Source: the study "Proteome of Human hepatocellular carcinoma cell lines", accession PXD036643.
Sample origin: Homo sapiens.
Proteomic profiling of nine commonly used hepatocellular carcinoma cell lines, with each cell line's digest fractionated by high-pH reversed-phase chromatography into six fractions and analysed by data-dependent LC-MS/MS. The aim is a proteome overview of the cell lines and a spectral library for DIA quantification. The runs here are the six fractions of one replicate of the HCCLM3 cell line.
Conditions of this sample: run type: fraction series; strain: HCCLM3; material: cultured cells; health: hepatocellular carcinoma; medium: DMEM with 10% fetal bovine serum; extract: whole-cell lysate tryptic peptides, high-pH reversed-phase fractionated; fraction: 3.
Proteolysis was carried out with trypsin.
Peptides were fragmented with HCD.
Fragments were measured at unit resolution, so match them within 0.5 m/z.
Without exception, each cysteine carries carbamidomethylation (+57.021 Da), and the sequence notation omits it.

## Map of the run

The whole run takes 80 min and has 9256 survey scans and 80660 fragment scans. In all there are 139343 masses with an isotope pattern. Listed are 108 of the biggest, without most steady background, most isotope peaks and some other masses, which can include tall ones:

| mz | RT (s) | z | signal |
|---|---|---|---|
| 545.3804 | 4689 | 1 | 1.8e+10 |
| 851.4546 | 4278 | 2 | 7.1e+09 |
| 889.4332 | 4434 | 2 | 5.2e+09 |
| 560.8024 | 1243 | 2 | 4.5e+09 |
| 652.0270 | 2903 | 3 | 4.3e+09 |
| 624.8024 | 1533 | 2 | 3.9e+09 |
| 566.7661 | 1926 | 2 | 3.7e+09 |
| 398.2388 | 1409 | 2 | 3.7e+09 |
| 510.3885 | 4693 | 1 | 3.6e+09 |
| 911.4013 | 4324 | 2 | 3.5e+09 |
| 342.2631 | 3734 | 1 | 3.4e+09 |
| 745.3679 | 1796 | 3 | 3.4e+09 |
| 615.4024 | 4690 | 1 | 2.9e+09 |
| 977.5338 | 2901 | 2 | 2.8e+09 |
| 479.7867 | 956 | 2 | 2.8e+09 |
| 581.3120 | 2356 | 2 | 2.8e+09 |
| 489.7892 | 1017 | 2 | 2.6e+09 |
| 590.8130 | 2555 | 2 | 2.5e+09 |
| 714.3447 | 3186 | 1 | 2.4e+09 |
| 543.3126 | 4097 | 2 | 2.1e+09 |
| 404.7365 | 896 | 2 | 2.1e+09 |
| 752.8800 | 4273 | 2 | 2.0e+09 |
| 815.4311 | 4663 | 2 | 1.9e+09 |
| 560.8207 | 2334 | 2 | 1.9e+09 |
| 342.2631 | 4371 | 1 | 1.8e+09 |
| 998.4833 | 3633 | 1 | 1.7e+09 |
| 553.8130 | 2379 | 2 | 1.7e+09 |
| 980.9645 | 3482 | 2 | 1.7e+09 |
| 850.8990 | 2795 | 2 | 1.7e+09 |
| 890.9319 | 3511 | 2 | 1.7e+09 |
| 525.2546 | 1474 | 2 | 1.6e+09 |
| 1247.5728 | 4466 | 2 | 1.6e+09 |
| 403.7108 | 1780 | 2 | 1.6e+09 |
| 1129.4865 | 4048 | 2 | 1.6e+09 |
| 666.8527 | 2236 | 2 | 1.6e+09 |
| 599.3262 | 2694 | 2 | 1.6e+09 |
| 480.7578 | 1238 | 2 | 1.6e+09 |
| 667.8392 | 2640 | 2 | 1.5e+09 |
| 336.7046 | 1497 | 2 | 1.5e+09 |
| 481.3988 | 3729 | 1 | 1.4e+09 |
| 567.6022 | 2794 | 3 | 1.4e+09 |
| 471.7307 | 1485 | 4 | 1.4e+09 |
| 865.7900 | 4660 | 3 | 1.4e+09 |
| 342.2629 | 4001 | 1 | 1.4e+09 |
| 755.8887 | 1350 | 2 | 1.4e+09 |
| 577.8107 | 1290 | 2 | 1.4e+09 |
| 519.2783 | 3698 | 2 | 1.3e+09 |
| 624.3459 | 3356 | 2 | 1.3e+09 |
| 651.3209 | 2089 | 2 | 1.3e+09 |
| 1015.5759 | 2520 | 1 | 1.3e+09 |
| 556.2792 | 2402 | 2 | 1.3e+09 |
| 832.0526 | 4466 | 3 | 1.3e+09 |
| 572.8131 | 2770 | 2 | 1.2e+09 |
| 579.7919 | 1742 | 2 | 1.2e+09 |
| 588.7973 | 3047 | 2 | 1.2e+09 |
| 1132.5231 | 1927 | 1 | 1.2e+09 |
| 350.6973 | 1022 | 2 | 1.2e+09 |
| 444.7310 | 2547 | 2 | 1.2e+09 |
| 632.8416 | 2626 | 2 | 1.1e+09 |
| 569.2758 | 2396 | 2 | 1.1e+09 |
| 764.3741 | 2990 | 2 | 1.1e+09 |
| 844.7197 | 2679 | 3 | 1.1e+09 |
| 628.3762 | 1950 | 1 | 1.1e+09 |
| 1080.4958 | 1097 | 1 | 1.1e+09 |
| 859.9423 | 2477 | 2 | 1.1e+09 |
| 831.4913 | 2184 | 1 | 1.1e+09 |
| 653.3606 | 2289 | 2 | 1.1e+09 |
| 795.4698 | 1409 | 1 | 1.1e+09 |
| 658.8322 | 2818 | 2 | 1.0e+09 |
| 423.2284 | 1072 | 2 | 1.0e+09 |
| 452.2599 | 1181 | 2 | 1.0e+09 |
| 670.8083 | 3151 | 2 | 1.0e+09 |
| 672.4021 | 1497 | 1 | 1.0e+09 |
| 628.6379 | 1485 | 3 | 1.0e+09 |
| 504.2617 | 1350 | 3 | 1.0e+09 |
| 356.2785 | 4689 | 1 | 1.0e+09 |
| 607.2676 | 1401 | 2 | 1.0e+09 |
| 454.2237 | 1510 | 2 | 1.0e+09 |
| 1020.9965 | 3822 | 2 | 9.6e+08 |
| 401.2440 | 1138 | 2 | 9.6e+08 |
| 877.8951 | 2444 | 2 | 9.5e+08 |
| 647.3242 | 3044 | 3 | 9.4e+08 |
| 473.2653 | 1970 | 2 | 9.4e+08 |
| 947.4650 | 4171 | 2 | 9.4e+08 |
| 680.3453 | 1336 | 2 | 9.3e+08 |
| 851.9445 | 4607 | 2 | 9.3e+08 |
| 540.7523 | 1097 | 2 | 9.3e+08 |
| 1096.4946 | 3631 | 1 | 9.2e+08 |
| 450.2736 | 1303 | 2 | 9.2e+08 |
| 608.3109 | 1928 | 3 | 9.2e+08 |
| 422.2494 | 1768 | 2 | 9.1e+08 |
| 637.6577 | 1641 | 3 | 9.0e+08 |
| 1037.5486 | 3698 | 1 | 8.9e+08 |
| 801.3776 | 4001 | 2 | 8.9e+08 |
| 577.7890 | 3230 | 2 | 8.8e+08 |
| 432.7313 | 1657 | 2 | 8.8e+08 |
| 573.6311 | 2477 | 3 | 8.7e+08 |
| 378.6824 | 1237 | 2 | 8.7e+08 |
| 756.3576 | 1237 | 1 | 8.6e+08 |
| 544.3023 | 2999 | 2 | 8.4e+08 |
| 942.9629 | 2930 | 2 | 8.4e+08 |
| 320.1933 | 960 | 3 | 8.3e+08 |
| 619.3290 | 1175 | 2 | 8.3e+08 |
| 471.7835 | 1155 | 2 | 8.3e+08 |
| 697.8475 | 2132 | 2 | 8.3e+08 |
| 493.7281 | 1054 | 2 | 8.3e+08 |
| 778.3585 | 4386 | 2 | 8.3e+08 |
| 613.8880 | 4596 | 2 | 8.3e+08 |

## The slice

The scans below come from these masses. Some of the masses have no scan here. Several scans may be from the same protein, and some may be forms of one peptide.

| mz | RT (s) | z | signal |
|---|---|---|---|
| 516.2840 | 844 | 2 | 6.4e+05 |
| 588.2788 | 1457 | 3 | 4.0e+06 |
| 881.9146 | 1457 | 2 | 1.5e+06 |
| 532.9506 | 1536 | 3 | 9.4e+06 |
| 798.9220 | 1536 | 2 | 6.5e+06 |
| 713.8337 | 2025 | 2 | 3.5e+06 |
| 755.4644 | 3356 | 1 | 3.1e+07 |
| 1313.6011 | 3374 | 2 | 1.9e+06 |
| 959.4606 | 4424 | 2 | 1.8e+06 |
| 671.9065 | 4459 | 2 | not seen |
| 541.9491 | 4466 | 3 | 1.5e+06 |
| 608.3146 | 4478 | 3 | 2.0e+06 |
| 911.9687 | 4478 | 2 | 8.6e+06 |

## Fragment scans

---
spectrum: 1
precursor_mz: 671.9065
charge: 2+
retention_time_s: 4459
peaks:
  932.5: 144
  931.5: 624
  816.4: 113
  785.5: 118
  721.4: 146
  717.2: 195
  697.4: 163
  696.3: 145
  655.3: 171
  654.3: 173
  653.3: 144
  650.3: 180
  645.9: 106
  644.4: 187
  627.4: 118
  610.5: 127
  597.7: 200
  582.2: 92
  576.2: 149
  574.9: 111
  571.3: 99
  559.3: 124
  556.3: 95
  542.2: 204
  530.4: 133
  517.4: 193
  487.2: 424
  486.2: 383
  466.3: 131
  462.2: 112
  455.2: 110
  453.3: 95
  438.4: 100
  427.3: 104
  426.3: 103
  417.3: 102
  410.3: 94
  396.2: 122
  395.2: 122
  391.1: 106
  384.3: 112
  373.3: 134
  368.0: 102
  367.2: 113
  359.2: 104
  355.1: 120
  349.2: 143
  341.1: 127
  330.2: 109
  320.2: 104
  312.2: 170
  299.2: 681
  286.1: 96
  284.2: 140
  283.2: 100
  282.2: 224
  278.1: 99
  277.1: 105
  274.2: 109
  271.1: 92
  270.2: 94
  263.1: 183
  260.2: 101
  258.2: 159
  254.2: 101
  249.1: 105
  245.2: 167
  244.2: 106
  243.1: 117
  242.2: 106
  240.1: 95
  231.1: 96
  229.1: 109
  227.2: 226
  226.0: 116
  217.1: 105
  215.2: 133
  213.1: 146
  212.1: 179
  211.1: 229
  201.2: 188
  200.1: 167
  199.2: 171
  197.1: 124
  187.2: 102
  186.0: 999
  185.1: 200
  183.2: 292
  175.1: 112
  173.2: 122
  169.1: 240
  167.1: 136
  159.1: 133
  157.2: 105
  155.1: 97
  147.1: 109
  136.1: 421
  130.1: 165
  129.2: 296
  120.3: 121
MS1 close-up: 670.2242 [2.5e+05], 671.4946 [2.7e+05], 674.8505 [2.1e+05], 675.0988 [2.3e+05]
Ranking:
#1 GQLLPLAYNLLK - high, 99%
Annotation: 136.1 (imm. Y) | 147.1 (y1) | 169.1 (b2-NH3) | 186.0 (b2) | 243.1 (y2-NH3) | 260.2 (y2) | 282.2 (b3-NH3) | 299.2 (b3) | 373.3 (y3) | 395.2 (b4-NH3) | 487.2 (y4) | 650.3 (y5) | 721.4 (y6) | 931.5 (y8) | 932.5 (y8 M+1)

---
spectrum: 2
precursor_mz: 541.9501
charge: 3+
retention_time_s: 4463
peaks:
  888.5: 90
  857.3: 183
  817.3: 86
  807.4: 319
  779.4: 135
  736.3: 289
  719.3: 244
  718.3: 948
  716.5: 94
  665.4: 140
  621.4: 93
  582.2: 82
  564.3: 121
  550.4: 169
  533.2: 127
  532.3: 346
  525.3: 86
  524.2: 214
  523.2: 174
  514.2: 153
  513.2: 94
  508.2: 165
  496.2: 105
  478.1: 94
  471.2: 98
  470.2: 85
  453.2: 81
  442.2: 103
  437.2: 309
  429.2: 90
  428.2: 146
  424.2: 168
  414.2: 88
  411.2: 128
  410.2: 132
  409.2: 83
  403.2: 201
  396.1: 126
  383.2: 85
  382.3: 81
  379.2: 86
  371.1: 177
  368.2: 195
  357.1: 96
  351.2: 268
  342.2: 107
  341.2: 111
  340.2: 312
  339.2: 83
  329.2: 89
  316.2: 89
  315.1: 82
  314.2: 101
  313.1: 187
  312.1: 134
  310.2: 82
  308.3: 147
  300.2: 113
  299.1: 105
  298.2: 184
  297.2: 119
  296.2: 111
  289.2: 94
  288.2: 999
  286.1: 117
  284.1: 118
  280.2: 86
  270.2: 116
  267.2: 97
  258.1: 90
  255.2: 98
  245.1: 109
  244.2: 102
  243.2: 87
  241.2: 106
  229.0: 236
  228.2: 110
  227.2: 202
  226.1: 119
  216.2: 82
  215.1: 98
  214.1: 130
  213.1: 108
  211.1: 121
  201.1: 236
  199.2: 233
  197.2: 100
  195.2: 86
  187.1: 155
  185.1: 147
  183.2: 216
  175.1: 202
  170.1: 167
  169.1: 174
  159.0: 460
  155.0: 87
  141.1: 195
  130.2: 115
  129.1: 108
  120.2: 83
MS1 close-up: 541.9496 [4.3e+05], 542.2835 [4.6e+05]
Ranking:
#1 APPIELDAVWEDIR - high, 99%
Annotation: 141.1 (a2) | 159.0 (imm. W) | 169.1 (b2) | 175.1 (y1) | 270.2 (y2-H2O) | 288.2 (y2) | 379.2 (b4) | 403.2 (y3) | 508.2 (b5) | 532.3 (y4) | 533.2 (y4 M+1) | 621.4 (b6) | 718.3 (y5) | 719.3 (y5 M+1) | 807.4 (b8) | 817.3 (y6)

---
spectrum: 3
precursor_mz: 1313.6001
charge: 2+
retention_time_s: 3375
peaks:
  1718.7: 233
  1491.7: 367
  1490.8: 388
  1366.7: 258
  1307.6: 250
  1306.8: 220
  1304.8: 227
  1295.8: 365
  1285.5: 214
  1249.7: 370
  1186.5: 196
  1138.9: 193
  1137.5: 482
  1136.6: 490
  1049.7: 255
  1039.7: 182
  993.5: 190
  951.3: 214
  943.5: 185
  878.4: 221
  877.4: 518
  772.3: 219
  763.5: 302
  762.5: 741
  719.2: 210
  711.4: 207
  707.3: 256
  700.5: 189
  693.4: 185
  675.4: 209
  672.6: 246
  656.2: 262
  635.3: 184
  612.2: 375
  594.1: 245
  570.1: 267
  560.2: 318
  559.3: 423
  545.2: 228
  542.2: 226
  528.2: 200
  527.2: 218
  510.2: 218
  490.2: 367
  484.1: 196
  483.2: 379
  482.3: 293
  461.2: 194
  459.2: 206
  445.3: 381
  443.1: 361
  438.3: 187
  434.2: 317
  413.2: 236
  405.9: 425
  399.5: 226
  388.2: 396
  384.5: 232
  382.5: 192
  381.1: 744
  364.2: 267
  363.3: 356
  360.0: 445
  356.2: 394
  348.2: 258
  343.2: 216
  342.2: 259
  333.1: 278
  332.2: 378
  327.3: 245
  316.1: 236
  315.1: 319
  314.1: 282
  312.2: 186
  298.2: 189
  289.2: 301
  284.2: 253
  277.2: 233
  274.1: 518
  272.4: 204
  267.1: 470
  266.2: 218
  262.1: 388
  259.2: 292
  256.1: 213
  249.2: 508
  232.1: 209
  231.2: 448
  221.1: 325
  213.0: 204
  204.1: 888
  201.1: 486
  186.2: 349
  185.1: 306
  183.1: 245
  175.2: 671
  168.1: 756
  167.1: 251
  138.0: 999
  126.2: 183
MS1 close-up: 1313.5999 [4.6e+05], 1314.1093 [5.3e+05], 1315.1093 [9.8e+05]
Ranking:
#1 VTTEEFEAPMPSAVSGDDSQLTASR isolated at M+1 - high, 99%
Annotation: 175.2 (y1) | 183.1 (b2-H2O) | 201.1 (b2) | 262.1 (y2) | 274.1 (a3) | 284.2 (b3-H2O) | 413.2 (b4-H2O) | 434.2 (y4) | 675.4 (y6) | 707.3 (b6) | 762.5 (y7) | 763.5 (y7 M+1) | 877.4 (y8) | 878.4 (y8 M+1) | 1136.6 (y11) | 1306.8 (y13) | 1490.8 (y15) | 1491.7 (y15 M+1) | 1718.7 (y17)

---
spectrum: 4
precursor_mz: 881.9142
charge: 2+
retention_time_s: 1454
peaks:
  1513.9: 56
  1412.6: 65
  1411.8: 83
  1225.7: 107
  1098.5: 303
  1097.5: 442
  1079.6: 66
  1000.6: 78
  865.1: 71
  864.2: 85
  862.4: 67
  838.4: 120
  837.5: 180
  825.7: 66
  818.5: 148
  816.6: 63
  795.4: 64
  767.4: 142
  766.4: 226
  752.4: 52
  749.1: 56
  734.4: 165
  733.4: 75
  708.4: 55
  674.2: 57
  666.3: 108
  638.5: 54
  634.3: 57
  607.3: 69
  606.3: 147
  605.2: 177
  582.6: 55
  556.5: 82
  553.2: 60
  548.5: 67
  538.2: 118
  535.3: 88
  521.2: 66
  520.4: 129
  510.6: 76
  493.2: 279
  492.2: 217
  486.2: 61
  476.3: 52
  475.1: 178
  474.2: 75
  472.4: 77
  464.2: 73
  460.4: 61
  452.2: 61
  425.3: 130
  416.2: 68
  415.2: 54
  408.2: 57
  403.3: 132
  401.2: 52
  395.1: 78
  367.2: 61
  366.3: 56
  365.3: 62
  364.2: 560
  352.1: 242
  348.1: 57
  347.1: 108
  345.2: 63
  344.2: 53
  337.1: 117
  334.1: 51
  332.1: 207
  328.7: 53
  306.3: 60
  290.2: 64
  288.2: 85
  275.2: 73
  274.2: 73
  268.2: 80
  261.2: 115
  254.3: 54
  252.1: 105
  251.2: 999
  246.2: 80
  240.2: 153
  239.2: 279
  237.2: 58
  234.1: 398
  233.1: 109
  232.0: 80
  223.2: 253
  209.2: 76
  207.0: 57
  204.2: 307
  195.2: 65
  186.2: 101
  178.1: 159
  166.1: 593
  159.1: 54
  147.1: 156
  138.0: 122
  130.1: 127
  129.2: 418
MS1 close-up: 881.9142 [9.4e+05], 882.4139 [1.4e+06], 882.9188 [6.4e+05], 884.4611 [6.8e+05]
Ranking:
#1 IHTGEKPYACLECGK - high, 99%
Annotation: 129.2 (y1-H2O) | 147.1 (y1) | 186.2 (y2-H2O) | 204.2 (y2) | 223.2 (a2) | 233.1 (b2-H2O) | 251.2 (b2) | 347.1 (y3-NH3) | 352.1 (b3) | 364.2 (y3) | 365.3 (y3 M+1) | 475.1 (y4-H2O) | 493.2 (y4) | 520.4 (b5-H2O) | 538.2 (b5) | 606.3 (y5) | 607.3 (y5 M+1) | 638.5 (a6) | 666.3 (b6) | 766.4 (y6) | 767.4 (y6 M+1) | 837.5 (y7) | 838.4 (y7 M+1) | 1000.6 (y8) | 1079.6 (y9-H2O) | 1097.5 (y9) | 1098.5 (y9 M+1) | 1225.7 (y10) | 1411.8 (y12)

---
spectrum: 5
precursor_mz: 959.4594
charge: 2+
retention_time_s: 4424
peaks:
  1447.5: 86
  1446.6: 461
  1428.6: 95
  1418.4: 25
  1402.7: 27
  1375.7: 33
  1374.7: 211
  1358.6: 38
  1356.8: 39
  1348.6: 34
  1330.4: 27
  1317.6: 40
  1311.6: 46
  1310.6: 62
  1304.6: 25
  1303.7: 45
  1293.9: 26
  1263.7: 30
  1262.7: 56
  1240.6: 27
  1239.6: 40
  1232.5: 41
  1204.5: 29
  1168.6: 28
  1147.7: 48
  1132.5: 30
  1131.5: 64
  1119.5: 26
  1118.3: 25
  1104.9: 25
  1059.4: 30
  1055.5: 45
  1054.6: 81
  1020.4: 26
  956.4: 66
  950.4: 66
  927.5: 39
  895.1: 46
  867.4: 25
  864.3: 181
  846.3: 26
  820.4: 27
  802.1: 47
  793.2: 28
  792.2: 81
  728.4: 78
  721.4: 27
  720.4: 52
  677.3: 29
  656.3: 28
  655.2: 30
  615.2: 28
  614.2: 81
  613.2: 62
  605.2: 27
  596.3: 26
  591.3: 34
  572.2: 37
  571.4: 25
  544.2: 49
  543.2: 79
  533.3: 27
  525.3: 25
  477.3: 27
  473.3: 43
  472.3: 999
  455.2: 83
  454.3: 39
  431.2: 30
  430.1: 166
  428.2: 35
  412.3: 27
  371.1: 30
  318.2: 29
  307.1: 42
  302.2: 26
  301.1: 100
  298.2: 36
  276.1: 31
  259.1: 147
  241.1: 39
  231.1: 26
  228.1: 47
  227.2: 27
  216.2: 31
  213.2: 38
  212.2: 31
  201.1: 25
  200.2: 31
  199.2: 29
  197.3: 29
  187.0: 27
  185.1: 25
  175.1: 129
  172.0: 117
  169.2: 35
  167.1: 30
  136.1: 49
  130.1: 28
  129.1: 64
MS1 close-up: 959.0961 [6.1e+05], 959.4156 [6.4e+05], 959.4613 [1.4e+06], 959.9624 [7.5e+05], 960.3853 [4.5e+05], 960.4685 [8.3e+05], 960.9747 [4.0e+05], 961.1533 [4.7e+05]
Ranking:
#1 EGETYFDVVAVVDPVTR plus a sodium ion in place of a proton (+21.982 Da), site not determined - fairly high, 90%
Annotation: 136.1 (imm. Y) | 175.1 (y1) | 187.0 (b2) | 259.1 (y2-NH3) | 276.1 (y2) | 454.3 (y4-H2O) | 455.2 (y4-NH3) | 472.3 (y4) | 473.3 (y4 M+1) | 846.3 (b7-H2O) | 864.3 (b7) | 1054.6 (y10) | 1055.5 (y10 M+1) | 1204.5 (a11) | 1232.5 (b11) | 1428.6 (b13-H2O) | 1446.6 (b13) | 1447.5 (b13 M+1)

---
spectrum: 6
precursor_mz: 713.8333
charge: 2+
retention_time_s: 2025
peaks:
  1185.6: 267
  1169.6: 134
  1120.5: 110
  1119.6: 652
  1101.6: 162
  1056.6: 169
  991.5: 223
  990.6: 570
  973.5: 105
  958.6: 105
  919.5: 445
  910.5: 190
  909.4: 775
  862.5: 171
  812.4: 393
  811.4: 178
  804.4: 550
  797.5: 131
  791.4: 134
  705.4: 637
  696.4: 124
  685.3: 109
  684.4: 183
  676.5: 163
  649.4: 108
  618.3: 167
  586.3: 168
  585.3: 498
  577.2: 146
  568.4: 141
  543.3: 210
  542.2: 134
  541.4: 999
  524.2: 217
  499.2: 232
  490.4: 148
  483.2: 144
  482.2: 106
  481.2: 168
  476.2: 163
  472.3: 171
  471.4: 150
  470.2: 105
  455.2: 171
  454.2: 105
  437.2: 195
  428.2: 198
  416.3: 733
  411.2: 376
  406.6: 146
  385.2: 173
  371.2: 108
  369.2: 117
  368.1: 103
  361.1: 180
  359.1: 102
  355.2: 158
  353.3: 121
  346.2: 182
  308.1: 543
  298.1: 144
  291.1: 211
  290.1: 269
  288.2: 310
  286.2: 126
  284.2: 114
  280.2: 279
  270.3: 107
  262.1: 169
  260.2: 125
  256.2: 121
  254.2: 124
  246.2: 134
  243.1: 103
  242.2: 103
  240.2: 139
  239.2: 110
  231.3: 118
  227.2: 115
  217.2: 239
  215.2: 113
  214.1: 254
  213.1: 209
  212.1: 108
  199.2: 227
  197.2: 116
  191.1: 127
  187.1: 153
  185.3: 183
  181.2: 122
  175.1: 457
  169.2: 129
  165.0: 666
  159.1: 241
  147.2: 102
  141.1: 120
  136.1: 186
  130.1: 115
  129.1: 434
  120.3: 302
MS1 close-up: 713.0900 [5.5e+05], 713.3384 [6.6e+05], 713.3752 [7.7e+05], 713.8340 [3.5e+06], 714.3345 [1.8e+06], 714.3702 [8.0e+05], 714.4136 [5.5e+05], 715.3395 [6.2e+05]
Ranking:
#1 FCEADVSSDLRK - high, 98%
Annotation: 129.1 (y1-H2O) | 147.2 (y1) | 286.2 (y2-NH3) | 290.1 (b2-H2O) | 308.1 (b2) | 353.3 (y6^2) | 416.3 (y3) | 437.2 (b3) | 618.3 (y5) | 705.4 (y6) | 804.4 (y7) | 919.5 (y8) | 973.5 (y9-NH3) | 990.6 (y9) | 991.5 (y9 M+1) | 1119.6 (y10) | 1120.5 (y10 M+1)

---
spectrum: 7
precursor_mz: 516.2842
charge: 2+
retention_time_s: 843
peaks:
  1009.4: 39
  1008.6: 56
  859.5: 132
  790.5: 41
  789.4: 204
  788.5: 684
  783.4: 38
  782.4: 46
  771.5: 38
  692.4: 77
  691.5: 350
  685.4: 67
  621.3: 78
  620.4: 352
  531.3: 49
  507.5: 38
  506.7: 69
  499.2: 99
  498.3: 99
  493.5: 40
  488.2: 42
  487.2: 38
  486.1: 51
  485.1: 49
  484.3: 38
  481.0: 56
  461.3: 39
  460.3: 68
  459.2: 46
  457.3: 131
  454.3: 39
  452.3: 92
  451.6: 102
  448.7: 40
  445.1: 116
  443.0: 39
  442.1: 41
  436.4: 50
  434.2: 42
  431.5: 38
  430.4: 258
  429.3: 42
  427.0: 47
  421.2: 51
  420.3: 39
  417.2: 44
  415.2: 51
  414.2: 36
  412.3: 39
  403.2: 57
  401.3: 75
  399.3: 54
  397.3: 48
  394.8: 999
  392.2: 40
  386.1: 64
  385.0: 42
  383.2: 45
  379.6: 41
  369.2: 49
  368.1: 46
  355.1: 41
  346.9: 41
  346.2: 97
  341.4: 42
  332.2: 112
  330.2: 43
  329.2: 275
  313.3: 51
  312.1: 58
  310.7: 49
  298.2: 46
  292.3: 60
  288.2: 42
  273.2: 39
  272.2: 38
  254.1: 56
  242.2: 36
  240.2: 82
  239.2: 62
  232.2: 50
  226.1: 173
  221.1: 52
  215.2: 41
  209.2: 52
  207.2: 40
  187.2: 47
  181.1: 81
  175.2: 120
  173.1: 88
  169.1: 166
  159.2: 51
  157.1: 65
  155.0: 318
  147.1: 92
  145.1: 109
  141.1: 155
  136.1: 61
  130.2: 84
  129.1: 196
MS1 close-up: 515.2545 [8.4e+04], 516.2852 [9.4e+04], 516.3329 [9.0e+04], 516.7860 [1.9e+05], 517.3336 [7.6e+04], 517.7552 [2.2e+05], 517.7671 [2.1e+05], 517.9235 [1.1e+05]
Ranking:
#1 ATAPAYKPGR - high, 99%
Annotation: 136.1 (imm. Y) | 145.1 (a2) | 155.0 (b2-H2O) | 157.1 (y1-H2O) | 173.1 (b2) | 175.2 (y1) | 215.2 (y2-NH3) | 226.1 (b3-H2O) | 232.2 (y2) | 329.2 (y3) | 341.4 (b4) | 346.2 (y6^2) | 394.8 (y7^2) | 412.3 (b5) | 430.4 (y8^2) | 457.3 (y4) | 620.4 (y5) | 621.3 (y5 M+1) | 685.4 (b7-H2O) | 691.5 (y6) | 692.4 (y6 M+1) | 782.4 (b8-H2O) | 788.5 (y7) | 789.4 (y7 M+1) | 859.5 (y8)

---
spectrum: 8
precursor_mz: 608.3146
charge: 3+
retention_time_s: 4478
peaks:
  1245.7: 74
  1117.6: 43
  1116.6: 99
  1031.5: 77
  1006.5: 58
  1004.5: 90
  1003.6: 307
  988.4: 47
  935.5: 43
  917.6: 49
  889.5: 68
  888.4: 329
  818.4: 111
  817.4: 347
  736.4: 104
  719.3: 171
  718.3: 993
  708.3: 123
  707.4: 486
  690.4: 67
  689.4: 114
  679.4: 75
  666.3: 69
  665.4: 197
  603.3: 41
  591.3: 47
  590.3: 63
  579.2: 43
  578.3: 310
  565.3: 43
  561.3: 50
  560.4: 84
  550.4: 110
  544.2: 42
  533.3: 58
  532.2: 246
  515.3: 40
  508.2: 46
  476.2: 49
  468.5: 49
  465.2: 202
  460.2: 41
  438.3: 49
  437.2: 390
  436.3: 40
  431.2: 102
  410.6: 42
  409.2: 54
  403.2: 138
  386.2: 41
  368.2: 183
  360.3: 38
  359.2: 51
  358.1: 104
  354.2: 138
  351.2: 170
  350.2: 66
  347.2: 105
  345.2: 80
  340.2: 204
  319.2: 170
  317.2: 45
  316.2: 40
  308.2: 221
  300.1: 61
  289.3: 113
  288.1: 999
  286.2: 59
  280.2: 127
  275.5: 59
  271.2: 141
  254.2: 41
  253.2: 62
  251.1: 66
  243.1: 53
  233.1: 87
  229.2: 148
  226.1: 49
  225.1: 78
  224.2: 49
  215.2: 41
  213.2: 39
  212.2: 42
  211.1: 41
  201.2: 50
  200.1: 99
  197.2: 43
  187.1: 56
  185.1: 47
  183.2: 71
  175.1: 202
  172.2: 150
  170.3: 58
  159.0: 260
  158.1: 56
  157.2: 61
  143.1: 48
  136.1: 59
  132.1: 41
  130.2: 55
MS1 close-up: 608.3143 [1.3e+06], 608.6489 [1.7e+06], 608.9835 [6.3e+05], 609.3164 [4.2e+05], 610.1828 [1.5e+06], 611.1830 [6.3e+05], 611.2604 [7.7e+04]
Compared with scan 2, the neutral mass is about 199.09 Da heavier. The peaks in common include that scan's y1, y2, y3, y4, y5 and y6. Shifted by that mass: that scan's b2 to 368.2 (b4 here), b4 to 578.3 (b6 here), b5 to 707.4 (b7 here), b8 to 1006.5 (b10 here).
Ranking:
#1 QAAPPIELDAVWEDIR - high, 99%
Annotation: 159.0 (imm. W) | 175.1 (y1) | 200.1 (b2) | 233.1 (b5^2) | 243.1 (a3) | 271.2 (b3 or y2-NH3) | 288.1 (y2) | 340.2 (a4) | 350.2 (b4-H2O) | 351.2 (b4-NH3) | 354.2 (b7^2) | 368.2 (b4) | 403.2 (y3) | 409.2 (y6^2) | 437.2 (a5) | 465.2 (b5) | 515.3 (y4-NH3) | 532.2 (y4) | 533.3 (y4 M+1) | 560.4 (b6-H2O) | 578.3 (b6) | 579.2 (b6 M+1) | 689.4 (b7-H2O) | 690.4 (b7-H2O M+1) | 707.4 (b7) | 708.3 (b7 M+1) | 718.3 (y5) | 719.3 (y5 M+1) | 817.4 (y6) | 818.4 (y6 M+1) | 888.4 (y7) | 889.5 (y7 M+1) | 935.5 (b9) | 1003.6 (y8) | 1004.5 (y8 M+1) | 1006.5 (b10) | 1116.6 (y9) | 1117.6 (y9 M+1) | 1245.7 (y10)

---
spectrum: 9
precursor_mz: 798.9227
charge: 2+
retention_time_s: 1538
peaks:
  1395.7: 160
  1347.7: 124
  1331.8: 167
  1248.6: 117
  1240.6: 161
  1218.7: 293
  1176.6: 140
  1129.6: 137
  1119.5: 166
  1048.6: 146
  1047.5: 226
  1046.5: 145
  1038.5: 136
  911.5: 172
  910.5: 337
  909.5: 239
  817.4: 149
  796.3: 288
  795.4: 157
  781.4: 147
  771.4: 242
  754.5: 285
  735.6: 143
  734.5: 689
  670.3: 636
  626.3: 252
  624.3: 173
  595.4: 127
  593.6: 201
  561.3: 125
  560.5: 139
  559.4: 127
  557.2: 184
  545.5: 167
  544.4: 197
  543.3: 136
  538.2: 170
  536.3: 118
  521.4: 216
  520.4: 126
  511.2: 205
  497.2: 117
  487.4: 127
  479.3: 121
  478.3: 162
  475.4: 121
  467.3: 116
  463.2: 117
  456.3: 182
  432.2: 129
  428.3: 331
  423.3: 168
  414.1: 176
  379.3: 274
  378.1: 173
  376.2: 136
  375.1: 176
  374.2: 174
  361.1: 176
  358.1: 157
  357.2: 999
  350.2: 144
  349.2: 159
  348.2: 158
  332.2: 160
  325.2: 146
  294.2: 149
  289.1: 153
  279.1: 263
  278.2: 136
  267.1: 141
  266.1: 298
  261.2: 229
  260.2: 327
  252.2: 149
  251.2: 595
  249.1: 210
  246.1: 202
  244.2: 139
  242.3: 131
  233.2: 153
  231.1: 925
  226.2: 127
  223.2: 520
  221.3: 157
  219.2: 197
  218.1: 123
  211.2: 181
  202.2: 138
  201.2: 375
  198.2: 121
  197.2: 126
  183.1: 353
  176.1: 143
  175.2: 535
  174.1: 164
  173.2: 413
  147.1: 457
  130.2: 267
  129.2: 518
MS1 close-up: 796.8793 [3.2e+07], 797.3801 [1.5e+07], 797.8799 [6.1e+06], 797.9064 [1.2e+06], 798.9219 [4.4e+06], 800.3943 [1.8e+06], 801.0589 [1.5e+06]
Ranking:
#1 KHLVESTNEMAPLK - high, 99%
Annotation: 129.2 (y1-H2O) | 147.1 (y1) | 249.1 (b2-NH3) | 260.2 (y2) | 266.1 (b2) | 357.2 (y3) | 358.1 (y3 M+1) | 379.3 (b3) | 428.3 (y4) | 478.3 (b4) | 559.4 (y5) | 560.5 (y10^2) | 670.3 (y6-H2O) | 795.4 (b7) | 909.5 (b8) | 1038.5 (b9) | 1119.5 (y10) | 1218.7 (y11) | 1240.6 (b11) | 1331.8 (y12)

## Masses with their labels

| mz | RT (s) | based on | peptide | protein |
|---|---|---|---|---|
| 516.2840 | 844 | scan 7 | ATAPAYKPGR | BOD1L1 |
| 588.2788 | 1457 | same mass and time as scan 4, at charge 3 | IHTGEKPYACLECGK | ZNF787 |
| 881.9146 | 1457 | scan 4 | IHTGEKPYACLECGK | ZNF787 |
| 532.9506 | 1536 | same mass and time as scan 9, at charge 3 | KHLVESTNEMAPLK | UGGT1 |
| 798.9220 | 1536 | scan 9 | KHLVESTNEMAPLK | UGGT1 |
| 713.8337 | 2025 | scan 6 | FCEADVSSDLRK | HPF1 (or a close relative) |
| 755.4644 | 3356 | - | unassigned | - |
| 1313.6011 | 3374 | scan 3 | VTTEEFEAPMPSAVSGDDSQLTASR isolated at M+1 | BOD1L1 |
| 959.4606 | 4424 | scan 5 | EGETYFDVVAVVDPVTR plus a sodium ion in place of a proton (+21.982 Da), site not determined | UGGT1 |
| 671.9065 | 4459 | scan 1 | GQLLPLAYNLLK | HPF1 (or a close relative) |
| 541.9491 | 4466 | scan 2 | APPIELDAVWEDIR | PRPF40A |
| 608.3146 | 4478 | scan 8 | QAAPPIELDAVWEDIR | PRPF40A |
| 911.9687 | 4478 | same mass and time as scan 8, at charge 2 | QAAPPIELDAVWEDIR | PRPF40A |

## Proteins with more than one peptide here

- Scans 1 and 6: 2 peptides of Histone PARylation factor 1 (HPF1, Q9NWY4). These scans cover residues 28-39 and 310-321 of its 346 residues. Each could also come from a close relative.
- Scans 2 and 8: 2 peptides of Pre-mRNA-processing factor 40 homolog A (PRPF40A, O75400). These scans cover residues 756-771 of its 957 residues.
- Scans 3 and 7: 2 peptides of Biorientation of chromosomes in cell division protein 1-like 1 (BOD1L1, Q8NFC6). These scans cover residues 1176-1185 and 2110-2134 of its 3051 residues.
- Scans 5 and 9: 2 peptides of UDP-glucose:glycoprotein glucosyltransferase 1 (UGGT1, Q9NYU2). These scans cover residues 306-319 and 982-998 of its 1555 residues.